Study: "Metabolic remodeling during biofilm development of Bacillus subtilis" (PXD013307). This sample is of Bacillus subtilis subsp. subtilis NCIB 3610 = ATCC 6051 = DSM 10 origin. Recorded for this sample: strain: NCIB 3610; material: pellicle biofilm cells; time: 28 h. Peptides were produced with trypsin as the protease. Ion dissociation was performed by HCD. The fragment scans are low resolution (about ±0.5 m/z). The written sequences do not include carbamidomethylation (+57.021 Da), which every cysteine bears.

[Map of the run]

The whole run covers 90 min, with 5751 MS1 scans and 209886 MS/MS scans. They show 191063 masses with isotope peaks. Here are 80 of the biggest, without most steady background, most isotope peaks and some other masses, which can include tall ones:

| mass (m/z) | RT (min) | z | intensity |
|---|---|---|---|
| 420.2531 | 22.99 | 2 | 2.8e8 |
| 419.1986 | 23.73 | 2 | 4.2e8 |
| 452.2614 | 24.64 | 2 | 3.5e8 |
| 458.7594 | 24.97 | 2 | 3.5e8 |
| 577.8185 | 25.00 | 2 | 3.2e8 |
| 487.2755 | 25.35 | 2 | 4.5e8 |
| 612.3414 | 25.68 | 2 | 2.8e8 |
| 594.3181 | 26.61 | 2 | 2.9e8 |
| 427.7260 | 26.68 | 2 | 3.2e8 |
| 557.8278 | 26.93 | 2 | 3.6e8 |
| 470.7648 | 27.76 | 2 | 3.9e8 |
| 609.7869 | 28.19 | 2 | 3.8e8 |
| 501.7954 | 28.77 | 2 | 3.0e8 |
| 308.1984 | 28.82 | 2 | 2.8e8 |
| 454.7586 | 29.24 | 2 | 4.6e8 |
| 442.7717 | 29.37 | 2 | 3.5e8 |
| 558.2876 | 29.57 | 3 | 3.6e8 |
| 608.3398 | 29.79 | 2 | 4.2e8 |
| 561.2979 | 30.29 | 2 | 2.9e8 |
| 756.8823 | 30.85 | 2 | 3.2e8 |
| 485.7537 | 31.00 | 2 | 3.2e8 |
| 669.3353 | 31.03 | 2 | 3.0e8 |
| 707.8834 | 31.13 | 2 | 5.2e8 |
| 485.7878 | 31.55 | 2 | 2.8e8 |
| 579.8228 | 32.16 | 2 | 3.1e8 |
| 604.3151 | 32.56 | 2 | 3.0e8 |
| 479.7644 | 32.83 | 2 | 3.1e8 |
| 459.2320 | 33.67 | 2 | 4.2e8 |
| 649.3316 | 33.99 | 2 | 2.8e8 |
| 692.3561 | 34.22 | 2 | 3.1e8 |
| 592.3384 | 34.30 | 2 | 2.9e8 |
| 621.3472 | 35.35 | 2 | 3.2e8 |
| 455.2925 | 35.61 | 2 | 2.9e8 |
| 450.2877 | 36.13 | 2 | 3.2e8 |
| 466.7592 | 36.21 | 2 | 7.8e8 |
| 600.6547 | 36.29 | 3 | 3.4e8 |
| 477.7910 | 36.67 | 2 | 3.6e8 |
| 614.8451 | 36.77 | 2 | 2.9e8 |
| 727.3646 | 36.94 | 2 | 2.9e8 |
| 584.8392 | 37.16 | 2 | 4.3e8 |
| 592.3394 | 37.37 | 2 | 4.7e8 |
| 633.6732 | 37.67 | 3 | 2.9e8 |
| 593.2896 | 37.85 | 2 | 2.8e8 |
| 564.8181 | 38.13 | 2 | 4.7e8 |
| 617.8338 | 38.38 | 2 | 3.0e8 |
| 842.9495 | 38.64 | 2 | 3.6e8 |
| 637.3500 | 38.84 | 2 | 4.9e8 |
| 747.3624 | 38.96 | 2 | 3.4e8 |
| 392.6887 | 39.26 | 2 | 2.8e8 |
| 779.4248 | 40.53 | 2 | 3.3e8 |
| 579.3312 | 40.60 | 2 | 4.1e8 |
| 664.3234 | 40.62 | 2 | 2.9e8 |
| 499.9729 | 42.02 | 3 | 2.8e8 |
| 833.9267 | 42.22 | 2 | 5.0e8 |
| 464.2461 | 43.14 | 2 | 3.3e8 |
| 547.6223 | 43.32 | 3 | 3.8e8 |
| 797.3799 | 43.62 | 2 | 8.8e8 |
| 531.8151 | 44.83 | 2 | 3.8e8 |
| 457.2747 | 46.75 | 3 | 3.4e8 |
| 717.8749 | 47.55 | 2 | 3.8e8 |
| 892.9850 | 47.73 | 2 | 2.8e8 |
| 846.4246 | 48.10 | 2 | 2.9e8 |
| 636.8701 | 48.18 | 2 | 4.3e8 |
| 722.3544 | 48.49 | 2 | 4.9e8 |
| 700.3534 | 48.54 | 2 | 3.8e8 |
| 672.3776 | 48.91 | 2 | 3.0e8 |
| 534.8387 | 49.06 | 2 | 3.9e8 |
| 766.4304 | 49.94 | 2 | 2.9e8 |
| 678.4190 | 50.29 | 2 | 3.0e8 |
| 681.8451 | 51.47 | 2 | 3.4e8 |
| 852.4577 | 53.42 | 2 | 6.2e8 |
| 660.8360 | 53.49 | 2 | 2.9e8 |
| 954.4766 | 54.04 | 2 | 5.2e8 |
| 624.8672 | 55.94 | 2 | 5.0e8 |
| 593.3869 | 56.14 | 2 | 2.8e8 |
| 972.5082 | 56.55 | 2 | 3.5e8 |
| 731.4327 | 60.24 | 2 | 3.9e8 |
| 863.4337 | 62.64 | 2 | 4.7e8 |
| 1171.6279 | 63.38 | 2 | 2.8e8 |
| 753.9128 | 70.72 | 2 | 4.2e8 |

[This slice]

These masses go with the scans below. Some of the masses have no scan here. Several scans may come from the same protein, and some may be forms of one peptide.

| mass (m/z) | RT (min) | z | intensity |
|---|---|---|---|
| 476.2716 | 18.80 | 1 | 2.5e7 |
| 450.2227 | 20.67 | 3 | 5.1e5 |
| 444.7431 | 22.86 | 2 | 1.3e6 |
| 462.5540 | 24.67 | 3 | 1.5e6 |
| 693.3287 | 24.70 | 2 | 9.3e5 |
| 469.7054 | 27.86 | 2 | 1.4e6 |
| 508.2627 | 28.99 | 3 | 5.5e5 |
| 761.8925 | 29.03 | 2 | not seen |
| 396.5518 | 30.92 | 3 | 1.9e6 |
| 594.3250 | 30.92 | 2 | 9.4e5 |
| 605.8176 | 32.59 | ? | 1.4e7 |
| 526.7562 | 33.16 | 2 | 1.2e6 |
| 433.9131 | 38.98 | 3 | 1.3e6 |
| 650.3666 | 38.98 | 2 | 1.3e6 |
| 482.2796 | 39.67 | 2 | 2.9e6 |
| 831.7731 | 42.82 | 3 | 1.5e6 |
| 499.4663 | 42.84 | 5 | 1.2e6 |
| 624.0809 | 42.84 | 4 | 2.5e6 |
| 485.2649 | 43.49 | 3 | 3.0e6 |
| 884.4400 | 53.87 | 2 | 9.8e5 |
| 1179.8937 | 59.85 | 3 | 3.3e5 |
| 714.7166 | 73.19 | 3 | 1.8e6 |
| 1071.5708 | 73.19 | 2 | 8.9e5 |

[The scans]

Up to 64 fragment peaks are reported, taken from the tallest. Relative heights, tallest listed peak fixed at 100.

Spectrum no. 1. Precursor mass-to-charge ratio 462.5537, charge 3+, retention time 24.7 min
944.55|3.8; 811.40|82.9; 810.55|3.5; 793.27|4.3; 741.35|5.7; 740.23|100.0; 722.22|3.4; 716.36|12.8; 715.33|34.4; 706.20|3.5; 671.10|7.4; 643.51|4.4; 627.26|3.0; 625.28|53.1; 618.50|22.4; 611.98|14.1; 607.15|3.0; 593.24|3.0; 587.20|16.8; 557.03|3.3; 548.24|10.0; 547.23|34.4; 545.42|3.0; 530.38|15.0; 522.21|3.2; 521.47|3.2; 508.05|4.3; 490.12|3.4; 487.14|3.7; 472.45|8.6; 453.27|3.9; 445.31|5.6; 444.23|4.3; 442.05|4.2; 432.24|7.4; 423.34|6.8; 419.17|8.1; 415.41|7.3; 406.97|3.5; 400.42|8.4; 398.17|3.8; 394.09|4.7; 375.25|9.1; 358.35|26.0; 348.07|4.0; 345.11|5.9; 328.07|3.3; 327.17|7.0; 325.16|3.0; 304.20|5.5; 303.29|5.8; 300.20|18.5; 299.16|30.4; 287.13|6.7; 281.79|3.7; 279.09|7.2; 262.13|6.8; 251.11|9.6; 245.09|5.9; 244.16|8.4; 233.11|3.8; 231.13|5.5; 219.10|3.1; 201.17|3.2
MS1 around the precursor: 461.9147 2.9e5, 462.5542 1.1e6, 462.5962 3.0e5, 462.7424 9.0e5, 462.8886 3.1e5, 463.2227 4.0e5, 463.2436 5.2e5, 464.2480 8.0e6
Proposed peptides:
  YYDDNPAFRPK (prob. 0.99)
Ion assignments: 244.16 is y2; 299.16 is a2; 327.17 is b2; 358.35 is y6++; 400.42 is y3; 415.41 is y7++; 442.05 is b3; 530.38 is y9++ or y4-NH3; 547.23 is y4; 548.24 is y4 isotope; 611.98 is y10++; 618.50 is y5; 671.10 is b5; 715.33 is y6; 716.36 is y6 isotope; 944.55 is y8

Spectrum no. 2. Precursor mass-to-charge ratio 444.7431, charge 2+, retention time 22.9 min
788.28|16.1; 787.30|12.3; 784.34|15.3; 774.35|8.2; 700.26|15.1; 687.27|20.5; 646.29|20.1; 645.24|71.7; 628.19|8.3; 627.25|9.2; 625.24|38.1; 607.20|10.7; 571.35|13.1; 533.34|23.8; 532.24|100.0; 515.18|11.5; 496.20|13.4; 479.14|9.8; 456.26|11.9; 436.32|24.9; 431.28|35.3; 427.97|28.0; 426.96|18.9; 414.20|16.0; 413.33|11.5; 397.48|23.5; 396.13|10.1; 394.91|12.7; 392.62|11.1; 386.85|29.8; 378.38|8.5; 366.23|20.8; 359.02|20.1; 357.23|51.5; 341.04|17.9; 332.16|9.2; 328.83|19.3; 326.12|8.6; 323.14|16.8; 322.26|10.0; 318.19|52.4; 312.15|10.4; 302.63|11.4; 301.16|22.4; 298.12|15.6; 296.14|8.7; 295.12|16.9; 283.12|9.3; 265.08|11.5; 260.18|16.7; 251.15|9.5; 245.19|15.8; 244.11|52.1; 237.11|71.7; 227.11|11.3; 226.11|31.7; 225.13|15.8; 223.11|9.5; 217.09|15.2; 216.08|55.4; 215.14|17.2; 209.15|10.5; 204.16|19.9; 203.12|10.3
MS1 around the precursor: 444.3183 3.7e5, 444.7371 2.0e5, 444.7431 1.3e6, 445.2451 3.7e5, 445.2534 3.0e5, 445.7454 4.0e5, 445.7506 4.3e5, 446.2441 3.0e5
Proposed peptides:
  NEITLNGK (prob. 0.99)
Ion assignments: 204.16 is y2; 216.08 is a2; 226.11 is b2-H2O; 244.11 is b2; 301.16 is y3-NH3; 318.19 is y3; 357.23 is b3; 431.28 is y4; 532.24 is y5; 533.34 is y5 isotope; 571.35 is b5; 645.24 is y6; 646.29 is y6 isotope

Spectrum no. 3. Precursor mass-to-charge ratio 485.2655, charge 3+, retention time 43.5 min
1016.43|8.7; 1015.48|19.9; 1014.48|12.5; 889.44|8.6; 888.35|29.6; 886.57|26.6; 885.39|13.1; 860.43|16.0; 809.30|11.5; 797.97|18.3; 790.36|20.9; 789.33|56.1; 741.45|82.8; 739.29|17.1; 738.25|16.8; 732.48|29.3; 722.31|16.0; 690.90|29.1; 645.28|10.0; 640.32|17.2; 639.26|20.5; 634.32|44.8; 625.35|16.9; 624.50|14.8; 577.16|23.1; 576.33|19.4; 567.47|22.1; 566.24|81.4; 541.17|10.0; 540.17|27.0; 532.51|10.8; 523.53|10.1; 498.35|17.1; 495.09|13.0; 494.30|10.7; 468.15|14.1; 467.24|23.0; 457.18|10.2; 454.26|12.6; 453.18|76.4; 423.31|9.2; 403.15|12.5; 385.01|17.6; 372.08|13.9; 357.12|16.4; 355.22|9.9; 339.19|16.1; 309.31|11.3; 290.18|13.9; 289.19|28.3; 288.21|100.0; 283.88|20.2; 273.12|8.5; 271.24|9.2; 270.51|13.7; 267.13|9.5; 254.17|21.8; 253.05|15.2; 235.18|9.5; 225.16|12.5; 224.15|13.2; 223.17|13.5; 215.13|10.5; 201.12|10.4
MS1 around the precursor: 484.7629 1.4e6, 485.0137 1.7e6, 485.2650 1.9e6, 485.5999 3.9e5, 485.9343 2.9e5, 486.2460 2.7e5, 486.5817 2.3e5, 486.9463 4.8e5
Proposed peptides:
  IRDIFSGVIYDR (prob. 0.99)
Ion assignments: 253.05 is b2-NH3; 357.12 is a3; 385.01 is b3; 453.18 is y3; 454.26 is y3 isotope; 498.35 is b4; 566.24 is y4; 645.28 is b5; 722.31 is y6; 732.48 is b6; 789.33 is b7; 790.36 is b7 isotope; 809.30 is y7; 888.35 is b8; 889.44 is b8 isotope

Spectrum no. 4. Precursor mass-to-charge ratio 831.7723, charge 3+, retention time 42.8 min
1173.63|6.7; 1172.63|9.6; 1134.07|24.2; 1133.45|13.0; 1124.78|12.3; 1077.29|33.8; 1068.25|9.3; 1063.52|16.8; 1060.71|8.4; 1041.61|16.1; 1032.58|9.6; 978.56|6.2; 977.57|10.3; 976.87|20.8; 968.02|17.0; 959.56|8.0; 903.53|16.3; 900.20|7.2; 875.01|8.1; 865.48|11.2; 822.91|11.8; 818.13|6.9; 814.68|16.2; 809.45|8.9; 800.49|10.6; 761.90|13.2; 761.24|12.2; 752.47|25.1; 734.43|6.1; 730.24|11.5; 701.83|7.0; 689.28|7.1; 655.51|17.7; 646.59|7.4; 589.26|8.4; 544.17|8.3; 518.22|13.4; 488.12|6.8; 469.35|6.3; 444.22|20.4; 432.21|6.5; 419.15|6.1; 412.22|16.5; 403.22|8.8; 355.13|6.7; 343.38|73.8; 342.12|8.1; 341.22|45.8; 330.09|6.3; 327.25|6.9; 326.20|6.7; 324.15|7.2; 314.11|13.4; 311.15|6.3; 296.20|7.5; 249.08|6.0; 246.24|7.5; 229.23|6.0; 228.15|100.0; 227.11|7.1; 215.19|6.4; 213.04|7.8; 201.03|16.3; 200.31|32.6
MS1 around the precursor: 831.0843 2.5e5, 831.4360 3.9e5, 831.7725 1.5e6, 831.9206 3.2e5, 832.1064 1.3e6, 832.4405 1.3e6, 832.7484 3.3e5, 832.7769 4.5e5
Proposed peptides:
  NILAEFGLNPDHGHIINGHTPVK (prob. 0.99)
Ion assignments: 200.31 is a2; 228.15 is b2; 246.24 is y2; 324.15 is b3-NH3; 326.20 is y3-NH3; 341.22 is b3; 343.38 is y3; 412.22 is b4; 444.22 is y4; 655.51 is y12++; 734.43 is y7-H2O; 752.47 is y7; 761.90 is y14++; 809.45 is y15-H2O++; 865.48 is y8; 875.01 is y16++; 903.53 is y17++; 968.02 is y18-H2O++; 976.87 is y18++; 1032.58 is y19-H2O++; 1041.61 is y19++ or a10; 1077.29 is y20++; 1124.78 is b21++ or y21-H2O++; 1134.07 is y21++; 1172.63 is y11; 1173.63 is y11 isotope

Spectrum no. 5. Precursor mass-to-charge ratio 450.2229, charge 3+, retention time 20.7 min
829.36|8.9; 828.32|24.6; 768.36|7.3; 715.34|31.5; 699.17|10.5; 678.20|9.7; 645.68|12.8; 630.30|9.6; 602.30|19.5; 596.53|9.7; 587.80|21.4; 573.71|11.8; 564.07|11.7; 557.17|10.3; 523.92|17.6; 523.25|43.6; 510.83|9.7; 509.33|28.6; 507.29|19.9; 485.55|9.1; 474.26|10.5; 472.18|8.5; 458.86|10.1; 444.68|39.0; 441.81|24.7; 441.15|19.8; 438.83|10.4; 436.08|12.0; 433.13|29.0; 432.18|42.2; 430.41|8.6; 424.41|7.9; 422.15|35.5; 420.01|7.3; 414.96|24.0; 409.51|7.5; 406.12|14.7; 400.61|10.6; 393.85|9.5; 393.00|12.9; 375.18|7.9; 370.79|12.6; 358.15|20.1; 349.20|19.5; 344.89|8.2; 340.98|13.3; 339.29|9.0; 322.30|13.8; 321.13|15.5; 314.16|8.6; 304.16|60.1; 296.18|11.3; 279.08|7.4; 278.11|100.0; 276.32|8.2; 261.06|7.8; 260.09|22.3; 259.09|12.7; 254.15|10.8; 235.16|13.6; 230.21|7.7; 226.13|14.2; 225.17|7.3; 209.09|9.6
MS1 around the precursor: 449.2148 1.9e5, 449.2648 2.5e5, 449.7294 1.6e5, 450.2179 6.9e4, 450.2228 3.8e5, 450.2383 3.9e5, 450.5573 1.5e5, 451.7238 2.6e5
Proposed peptides:
  RRPNFNMEER (prob. 0.99)
Ion assignments: 304.16 is y2; 458.86 is b7++; 523.25 is b8++; 564.07 is y4; 587.80 is b9++ or y9-H2O++; 678.20 is y5; 768.36 is b6-NH3

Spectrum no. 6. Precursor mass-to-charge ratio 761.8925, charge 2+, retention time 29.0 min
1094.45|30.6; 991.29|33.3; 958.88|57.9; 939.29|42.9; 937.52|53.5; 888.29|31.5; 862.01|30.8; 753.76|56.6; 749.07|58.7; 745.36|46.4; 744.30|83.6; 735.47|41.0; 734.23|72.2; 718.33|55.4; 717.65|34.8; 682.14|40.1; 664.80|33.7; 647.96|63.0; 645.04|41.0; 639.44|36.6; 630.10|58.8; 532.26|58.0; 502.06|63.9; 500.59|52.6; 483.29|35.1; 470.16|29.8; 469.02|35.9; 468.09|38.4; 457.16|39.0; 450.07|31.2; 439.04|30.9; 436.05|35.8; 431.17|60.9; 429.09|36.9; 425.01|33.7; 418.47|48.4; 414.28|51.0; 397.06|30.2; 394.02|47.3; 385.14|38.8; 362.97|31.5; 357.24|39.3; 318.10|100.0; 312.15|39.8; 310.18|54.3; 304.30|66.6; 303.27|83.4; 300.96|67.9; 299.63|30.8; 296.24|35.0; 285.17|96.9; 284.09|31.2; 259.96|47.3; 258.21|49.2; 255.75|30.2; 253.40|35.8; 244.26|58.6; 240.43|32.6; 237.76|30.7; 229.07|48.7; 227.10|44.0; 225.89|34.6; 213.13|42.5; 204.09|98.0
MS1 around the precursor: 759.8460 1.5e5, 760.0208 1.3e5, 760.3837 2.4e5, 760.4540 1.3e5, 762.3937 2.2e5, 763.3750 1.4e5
Relative to scan 2, the neutral mass is about 634.30 Da heavier. Recurring here: scan 2's y2, y3, y4 and y5.
Proposed peptides:
  IDYDKNEITLNGK (prob. 0.99)
Ion assignments: 204.09 is y2; 229.07 is b2; 318.10 is y3; 431.17 is y4; 532.26 is y5; 647.96 is y11++; 888.29 is y8

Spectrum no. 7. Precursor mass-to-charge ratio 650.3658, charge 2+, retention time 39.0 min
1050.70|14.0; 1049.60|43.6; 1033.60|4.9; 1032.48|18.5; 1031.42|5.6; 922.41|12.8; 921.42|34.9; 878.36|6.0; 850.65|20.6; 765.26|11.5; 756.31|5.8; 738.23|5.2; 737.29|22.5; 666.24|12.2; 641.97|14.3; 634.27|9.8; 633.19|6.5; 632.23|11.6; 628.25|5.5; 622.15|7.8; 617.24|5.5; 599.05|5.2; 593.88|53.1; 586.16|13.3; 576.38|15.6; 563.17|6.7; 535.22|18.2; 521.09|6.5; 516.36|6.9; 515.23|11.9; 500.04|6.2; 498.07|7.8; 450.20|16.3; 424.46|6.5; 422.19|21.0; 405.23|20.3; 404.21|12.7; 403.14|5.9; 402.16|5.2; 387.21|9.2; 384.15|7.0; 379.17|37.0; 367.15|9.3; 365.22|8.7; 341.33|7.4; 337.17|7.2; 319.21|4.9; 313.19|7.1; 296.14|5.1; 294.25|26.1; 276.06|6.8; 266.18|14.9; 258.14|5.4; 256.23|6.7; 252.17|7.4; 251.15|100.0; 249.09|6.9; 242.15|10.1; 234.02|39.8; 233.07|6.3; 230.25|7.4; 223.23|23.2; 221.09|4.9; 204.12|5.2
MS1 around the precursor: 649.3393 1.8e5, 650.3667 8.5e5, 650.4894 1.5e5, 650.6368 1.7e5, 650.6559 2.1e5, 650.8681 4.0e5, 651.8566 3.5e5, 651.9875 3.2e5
Proposed peptides:
  IHQAIAMIQFK (prob. 0.99)
Ion assignments: 223.23 is a2; 233.07 is b2-H2O; 251.15 is b2; 276.06 is y2-H2O; 294.25 is y2; 379.17 is b3; 404.21 is y3-H2O; 405.23 is y3-NH3; 422.19 is y3; 450.20 is b4; 535.22 is y4; 563.17 is b5; 593.88 is y10++; 617.24 is b6-NH3; 634.27 is b6; 666.24 is y5; 737.29 is y6; 738.23 is y6 isotope; 765.26 is b7; 850.65 is y7; 878.36 is b8; 921.42 is y8; 922.41 is y8 isotope; 1032.48 is y9-NH3; 1033.60 is y9-NH3 isotope; 1049.60 is y9; 1050.70 is y9 isotope

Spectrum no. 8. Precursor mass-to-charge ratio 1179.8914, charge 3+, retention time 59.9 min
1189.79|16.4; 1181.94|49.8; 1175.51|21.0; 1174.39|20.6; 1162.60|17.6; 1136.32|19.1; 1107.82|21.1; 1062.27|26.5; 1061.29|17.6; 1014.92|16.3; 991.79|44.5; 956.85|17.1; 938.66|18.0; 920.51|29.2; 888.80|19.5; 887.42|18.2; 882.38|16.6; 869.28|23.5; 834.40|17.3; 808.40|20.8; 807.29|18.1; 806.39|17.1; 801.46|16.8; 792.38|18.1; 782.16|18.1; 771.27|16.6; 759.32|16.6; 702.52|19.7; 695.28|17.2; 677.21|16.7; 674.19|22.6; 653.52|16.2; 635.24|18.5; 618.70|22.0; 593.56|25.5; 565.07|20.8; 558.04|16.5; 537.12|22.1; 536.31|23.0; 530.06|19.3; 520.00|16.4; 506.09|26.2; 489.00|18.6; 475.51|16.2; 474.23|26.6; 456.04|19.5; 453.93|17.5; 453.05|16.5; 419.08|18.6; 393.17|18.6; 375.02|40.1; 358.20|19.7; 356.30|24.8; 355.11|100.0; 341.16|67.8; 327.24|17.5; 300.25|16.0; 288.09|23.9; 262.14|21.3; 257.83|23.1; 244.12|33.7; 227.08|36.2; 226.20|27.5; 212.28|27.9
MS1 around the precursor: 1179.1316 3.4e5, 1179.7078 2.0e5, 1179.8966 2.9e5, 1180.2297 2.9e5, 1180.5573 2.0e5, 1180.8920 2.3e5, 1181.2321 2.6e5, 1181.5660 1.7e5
Proposed peptides:
  TYQLENTCFATINPEQPDQLLEEEAEVIDK (prob. 0.90)
Ion assignments: 262.14 is y2; 375.02 is y3; 393.17 is b3; 474.23 is y4; 489.00 is b4-NH3; 506.09 is b4; 635.24 is b5; 674.19 is y6; 991.79 is y17++; 1061.29 is y9; 1174.39 is y10

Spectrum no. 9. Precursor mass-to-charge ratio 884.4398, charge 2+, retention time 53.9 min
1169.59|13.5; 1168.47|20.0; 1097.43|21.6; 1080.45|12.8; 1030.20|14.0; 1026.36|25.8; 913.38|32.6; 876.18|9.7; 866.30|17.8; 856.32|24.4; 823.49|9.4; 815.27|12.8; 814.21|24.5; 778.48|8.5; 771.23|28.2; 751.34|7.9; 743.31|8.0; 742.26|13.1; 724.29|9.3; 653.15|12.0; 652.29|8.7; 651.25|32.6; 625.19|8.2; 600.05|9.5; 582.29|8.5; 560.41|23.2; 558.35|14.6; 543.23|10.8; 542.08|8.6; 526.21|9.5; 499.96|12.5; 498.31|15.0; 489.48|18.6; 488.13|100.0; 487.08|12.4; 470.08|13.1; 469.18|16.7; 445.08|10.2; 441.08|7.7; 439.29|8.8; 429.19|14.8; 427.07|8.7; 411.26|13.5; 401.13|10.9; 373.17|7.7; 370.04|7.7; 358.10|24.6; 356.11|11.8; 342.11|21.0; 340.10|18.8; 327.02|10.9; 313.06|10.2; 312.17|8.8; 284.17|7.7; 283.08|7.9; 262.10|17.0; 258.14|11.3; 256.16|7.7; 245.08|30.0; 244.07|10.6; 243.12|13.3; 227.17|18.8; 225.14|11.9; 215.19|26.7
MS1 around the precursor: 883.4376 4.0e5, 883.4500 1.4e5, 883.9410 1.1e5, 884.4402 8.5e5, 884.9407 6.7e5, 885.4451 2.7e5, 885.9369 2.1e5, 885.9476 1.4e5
Proposed peptides:
  EIDELAALVYYPEDK (prob. 0.99)
Ion assignments: 243.12 is b2; 245.08 is y2-NH3; 262.10 is y2; 340.10 is b3-H2O; 358.10 is b3; 373.17 is y3-H2O; 469.18 is b4-H2O; 487.08 is b4; 488.13 is y4; 600.05 is b5; 651.25 is y5; 652.29 is y5 isotope; 653.15 is b6-H2O; 724.29 is b7-H2O; 742.26 is b7; 743.31 is b7 isotope; 814.21 is y6; 815.27 is y6 isotope; 913.38 is y7; 1026.36 is y8; 1080.45 is y9-NH3; 1097.43 is y9; 1168.47 is y10; 1169.59 is y10 isotope

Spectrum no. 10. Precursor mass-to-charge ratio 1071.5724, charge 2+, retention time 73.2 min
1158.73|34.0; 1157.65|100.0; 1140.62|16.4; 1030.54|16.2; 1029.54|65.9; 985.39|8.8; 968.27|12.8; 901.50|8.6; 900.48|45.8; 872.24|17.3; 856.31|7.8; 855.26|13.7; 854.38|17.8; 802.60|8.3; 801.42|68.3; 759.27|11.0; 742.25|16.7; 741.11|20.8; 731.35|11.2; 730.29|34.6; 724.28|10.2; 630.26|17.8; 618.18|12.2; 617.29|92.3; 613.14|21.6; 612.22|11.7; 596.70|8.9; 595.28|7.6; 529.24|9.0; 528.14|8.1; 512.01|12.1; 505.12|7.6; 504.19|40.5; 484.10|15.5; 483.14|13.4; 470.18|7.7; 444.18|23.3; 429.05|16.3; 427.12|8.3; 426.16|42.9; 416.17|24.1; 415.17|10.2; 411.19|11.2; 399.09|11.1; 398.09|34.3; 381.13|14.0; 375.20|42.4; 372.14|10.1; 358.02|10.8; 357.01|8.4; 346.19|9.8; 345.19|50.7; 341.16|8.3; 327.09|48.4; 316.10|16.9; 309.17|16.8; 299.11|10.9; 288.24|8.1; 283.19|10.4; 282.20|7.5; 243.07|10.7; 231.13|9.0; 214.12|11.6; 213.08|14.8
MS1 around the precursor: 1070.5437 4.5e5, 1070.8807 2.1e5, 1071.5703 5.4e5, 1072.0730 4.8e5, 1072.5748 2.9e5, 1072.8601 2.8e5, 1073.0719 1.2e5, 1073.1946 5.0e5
Proposed peptides:
  ETNVGEELLQEVAILESLR (prob. 0.99)
Ion assignments: 213.08 is b2-H2O; 231.13 is b2; 288.24 is y2; 327.09 is b3-H2O; 345.19 is b3; 375.20 is y3; 416.17 is a4; 426.16 is b4-H2O; 444.18 is b4; 483.14 is b5-H2O; 484.10 is b5-NH3; 504.19 is y4; 505.12 is y4 isotope; 612.22 is b6-H2O; 613.14 is b6-NH3; 617.29 is y5; 618.18 is y5 isotope; 630.26 is b6; 730.29 is y6; 731.35 is y6 isotope; 759.27 is b7; 801.42 is y7; 802.60 is y7 isotope; 854.38 is b8-H2O; 872.24 is b8; 900.48 is y8; 901.50 is y8 isotope; 985.39 is b9; 1029.54 is y9; 1030.54 is y9 isotope; 1140.62 is y10-NH3; 1157.65 is y10; 1158.73 is y10 isotope

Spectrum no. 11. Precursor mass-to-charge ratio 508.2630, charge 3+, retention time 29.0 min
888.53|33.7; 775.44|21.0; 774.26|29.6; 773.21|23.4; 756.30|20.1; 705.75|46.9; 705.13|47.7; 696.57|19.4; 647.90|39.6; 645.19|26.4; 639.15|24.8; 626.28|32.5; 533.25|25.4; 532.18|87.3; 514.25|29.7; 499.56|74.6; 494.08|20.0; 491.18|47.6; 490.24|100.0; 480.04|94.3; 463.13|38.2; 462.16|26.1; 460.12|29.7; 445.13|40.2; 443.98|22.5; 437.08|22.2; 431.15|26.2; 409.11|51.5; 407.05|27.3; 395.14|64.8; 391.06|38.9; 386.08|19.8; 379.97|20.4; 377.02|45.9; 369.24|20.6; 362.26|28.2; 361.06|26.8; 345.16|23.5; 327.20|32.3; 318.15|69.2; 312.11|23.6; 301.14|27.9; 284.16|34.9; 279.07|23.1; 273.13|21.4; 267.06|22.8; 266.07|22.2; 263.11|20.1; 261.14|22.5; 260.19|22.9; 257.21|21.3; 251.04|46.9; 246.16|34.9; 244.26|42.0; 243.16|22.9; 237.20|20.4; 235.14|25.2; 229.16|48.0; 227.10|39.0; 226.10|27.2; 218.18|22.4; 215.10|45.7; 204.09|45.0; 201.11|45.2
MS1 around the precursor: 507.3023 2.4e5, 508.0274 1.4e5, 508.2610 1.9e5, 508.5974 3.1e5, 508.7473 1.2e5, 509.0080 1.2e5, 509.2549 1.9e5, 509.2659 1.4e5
The same neutral mass as scan 6, at another charge and at about the same time. The peaks in common include that scan's b2, y2, y3, y4, y5, y8 and y11++.
Proposed peptides:
  IDYDKNEITLNGK (prob. 0.99)
Ion assignments: 201.11 is a2; 204.09 is y2; 229.16 is b2; 301.14 is y3-NH3; 318.15 is y3; 431.15 is y4; 445.13 is y8++; 514.25 is y5-H2O; 532.18 is y5; 533.25 is y5 isotope; 645.19 is y6; 647.90 is y11++; 705.13 is y12++; 774.26 is y7; 888.53 is y8

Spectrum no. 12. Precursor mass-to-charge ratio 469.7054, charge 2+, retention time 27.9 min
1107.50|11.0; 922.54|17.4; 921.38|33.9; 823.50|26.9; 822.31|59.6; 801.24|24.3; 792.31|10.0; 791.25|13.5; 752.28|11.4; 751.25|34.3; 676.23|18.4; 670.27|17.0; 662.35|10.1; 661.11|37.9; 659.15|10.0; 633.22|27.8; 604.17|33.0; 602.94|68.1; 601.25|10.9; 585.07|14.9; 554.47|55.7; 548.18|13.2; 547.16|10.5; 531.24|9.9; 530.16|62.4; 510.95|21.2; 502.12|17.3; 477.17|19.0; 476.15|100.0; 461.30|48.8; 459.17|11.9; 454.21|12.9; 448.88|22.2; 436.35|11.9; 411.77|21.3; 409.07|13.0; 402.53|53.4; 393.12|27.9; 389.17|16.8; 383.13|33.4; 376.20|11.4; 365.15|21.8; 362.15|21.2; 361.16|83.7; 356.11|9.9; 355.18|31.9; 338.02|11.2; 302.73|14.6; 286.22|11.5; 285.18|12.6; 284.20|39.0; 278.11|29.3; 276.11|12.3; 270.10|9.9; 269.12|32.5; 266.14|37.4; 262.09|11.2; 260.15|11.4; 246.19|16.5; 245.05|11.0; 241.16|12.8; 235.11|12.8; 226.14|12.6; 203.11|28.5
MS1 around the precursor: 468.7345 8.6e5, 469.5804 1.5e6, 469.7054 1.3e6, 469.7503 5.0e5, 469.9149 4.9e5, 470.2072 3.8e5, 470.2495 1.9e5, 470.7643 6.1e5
Proposed peptides:
  HMNFMMK (prob. 0.99)
Ion assignments: 241.16 is a2; 260.15 is y2-H2O; 269.12 is b2; 278.11 is y2; 355.18 is a3; 365.15 is b3-H2O; 383.13 is b3; 409.07 is y3; 530.16 is b4; 531.24 is b4 isotope; 633.22 is a5; 661.11 is b5; 670.27 is y5; 801.24 is y6

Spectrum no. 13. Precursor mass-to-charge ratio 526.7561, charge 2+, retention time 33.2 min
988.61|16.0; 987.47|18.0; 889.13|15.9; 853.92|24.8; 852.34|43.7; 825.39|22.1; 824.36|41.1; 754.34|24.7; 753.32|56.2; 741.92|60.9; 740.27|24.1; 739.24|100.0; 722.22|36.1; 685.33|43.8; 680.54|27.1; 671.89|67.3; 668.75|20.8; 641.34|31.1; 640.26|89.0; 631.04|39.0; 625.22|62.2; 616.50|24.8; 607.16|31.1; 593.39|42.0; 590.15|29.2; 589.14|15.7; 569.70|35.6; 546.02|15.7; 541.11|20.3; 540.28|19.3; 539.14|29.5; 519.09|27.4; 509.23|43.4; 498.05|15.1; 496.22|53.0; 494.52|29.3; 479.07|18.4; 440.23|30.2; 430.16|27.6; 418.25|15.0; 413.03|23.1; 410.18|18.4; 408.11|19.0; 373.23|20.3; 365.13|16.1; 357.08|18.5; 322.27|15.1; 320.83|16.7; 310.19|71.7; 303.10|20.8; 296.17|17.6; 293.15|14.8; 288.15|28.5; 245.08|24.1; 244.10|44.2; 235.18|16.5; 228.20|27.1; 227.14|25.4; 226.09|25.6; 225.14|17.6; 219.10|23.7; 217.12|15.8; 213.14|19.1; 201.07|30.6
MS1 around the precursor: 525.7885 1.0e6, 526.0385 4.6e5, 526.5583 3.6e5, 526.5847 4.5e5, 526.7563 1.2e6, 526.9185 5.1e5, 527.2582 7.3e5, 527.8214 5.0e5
Proposed peptides:
  EALNEWYK (prob. 0.99)
Ion assignments: 201.07 is b2; 296.17 is b3-H2O; 310.19 is y2; 410.18 is b4-H2O; 496.22 is y3; 539.14 is b5-H2O; 625.22 is y4; 739.24 is y5; 740.27 is y5 isotope; 852.34 is y6

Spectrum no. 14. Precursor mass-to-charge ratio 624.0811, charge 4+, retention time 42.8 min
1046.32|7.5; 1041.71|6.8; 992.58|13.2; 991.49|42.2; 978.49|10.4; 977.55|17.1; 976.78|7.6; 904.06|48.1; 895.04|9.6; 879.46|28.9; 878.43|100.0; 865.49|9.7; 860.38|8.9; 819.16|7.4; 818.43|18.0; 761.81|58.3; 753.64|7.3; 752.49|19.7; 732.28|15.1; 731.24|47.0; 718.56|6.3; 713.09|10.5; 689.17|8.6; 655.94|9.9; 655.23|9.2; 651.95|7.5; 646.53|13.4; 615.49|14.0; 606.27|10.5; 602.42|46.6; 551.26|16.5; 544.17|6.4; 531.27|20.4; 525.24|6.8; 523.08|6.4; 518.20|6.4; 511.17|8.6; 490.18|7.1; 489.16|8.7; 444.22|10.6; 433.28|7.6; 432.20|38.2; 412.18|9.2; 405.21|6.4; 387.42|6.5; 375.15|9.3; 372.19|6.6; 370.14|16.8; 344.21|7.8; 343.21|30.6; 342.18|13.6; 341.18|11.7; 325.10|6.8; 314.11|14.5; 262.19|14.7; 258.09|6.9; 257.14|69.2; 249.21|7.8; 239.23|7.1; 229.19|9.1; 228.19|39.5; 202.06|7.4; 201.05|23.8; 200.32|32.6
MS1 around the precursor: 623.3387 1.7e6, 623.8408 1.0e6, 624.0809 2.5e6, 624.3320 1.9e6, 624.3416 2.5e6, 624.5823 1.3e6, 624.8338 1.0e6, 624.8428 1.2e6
Same neutral mass as scan 4, in a different charge state and at about the same time. Shared peaks include that scan's b3, b4, y3, y4, y7, y8, y12++ and y14++.
Proposed peptides:
  NILAEFGLNPDHGHIINGHTPVK (prob. 0.99)
Ion assignments: 200.32 is a2; 228.19 is b2; 341.18 is b3; 343.21 is y3; 412.18 is b4; 444.22 is y4; 651.95 is y18+++; 655.23 is y12++; 713.09 is y13++; 718.56 is y20+++; 752.49 is y7; 753.64 is y7 isotope; 761.81 is y14++; 818.43 is y15++; 865.49 is y8

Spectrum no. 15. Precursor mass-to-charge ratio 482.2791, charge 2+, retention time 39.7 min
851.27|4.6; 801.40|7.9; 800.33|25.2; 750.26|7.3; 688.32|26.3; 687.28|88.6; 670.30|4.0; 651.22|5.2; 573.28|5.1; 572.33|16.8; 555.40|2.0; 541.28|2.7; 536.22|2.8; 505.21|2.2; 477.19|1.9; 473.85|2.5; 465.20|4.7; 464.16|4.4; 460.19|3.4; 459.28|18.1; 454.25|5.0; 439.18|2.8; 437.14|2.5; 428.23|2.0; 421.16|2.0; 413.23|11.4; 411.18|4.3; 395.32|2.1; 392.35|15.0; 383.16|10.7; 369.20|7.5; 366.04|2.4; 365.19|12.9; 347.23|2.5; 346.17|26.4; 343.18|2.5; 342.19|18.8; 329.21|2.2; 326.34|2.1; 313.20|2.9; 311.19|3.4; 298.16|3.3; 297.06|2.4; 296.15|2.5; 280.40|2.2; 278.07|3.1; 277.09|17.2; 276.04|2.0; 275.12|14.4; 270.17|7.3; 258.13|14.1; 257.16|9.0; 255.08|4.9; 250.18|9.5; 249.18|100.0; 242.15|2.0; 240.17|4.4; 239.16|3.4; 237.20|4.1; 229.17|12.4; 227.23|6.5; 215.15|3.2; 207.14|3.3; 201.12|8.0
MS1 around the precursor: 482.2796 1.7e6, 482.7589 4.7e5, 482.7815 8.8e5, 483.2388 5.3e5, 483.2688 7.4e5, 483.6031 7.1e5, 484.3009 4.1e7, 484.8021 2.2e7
Proposed peptides:
  YLDLLAQK (prob. 0.99)
Ion assignments: 249.18 is a2; 257.16 is y2-H2O; 258.13 is y2-NH3; 275.12 is y2; 277.09 is b2; 329.21 is y3-NH3; 346.17 is y3; 459.28 is y4; 460.19 is y4 isotope; 505.21 is b4; 572.33 is y5; 573.28 is y5 isotope; 670.30 is y6-NH3; 687.28 is y6; 688.32 is y6 isotope; 800.33 is b7-NH3 or y7

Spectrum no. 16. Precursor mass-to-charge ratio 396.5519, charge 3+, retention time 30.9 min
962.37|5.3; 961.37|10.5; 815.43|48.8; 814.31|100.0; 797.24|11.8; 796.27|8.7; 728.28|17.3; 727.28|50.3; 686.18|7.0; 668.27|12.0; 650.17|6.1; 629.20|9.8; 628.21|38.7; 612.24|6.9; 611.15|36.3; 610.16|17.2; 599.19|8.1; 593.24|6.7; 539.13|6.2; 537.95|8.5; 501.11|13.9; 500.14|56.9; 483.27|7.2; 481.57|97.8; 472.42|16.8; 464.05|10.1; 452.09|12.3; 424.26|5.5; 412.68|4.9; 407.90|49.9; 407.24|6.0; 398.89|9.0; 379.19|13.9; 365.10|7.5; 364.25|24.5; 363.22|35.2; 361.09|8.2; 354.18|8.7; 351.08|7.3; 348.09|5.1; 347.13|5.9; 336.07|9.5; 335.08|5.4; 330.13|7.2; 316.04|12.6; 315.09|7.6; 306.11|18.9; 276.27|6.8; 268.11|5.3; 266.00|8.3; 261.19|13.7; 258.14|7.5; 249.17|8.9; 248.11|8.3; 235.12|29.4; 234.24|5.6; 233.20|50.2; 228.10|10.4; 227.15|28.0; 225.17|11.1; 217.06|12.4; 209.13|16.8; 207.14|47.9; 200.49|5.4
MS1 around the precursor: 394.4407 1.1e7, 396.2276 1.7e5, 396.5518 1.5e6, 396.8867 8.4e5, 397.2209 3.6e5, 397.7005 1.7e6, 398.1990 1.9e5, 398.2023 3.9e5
Proposed peptides:
  LLFSVQHSEK (prob. 0.99)
Ion assignments: 209.13 is b2-H2O; 227.15 is b2; 258.14 is y2-H2O; 363.22 is y3; 407.90 is y7++; 481.57 is y8++; 500.14 is y4; 501.11 is y4 isotope; 537.95 is y9++; 628.21 is y5; 629.20 is y5 isotope; 727.28 is y6; 728.28 is y6 isotope; 796.27 is y7-H2O; 814.31 is y7; 815.43 is y7 isotope; 961.37 is y8; 962.37 is y8 isotope

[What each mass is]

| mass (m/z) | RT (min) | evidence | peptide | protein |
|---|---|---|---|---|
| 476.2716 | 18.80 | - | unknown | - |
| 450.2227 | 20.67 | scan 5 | RRPNFNMEER | fbp |
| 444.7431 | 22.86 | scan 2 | NEITLNGK | fbp |
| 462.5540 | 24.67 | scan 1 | YYDDNPAFRPK | fbp |
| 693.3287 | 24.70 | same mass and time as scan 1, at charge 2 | YYDDNPAFRPK | fbp |
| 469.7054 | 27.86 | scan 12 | HMNFMMK | fbp |
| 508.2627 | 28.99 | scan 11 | IDYDKNEITLNGK | fbp |
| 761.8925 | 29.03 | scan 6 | IDYDKNEITLNGK | fbp |
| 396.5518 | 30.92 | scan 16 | LLFSVQHSEK | fbp |
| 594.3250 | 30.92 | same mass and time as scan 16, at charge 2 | LLFSVQHSEK | fbp |
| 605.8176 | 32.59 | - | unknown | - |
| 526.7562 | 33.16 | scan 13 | EALNEWYK | fbp |
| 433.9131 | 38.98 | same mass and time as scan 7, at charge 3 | IHQAIAMIQFK | fbp |
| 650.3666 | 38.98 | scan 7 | IHQAIAMIQFK | fbp |
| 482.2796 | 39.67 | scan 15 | YLDLLAQK | fbp |
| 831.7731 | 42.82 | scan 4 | NILAEFGLNPDHGHIINGHTPVK | fbp |
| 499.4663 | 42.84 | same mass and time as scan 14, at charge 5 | NILAEFGLNPDHGHIINGHTPVK | fbp |
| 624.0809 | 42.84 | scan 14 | NILAEFGLNPDHGHIINGHTPVK | fbp |
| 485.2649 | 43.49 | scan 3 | IRDIFSGVIYDR | fbp |
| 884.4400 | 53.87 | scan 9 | EIDELAALVYYPEDK | fbp |
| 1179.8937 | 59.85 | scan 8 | TYQLENTCFATINPEQPDQLLEEEAEVIDK | fbp |
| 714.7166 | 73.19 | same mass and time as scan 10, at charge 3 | ETNVGEELLQEVAILESLR | fbp |
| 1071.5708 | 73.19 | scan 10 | ETNVGEELLQEVAILESLR | fbp |

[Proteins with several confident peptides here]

- Scans 1, 2, 3, 4, 5, 6, 7, 8, 9, 10, 11, 12, 13, 14, 15 and 16: 14 peptides of Fructose-1,6-bisphosphatase class 3 (fbp, Q45597). These scans cover residues 5-12, 65-91, 103-110, 275-285, 301-311, 319-328, 334-386, 390-396, 513-535 and 617-635 of its 641 residues.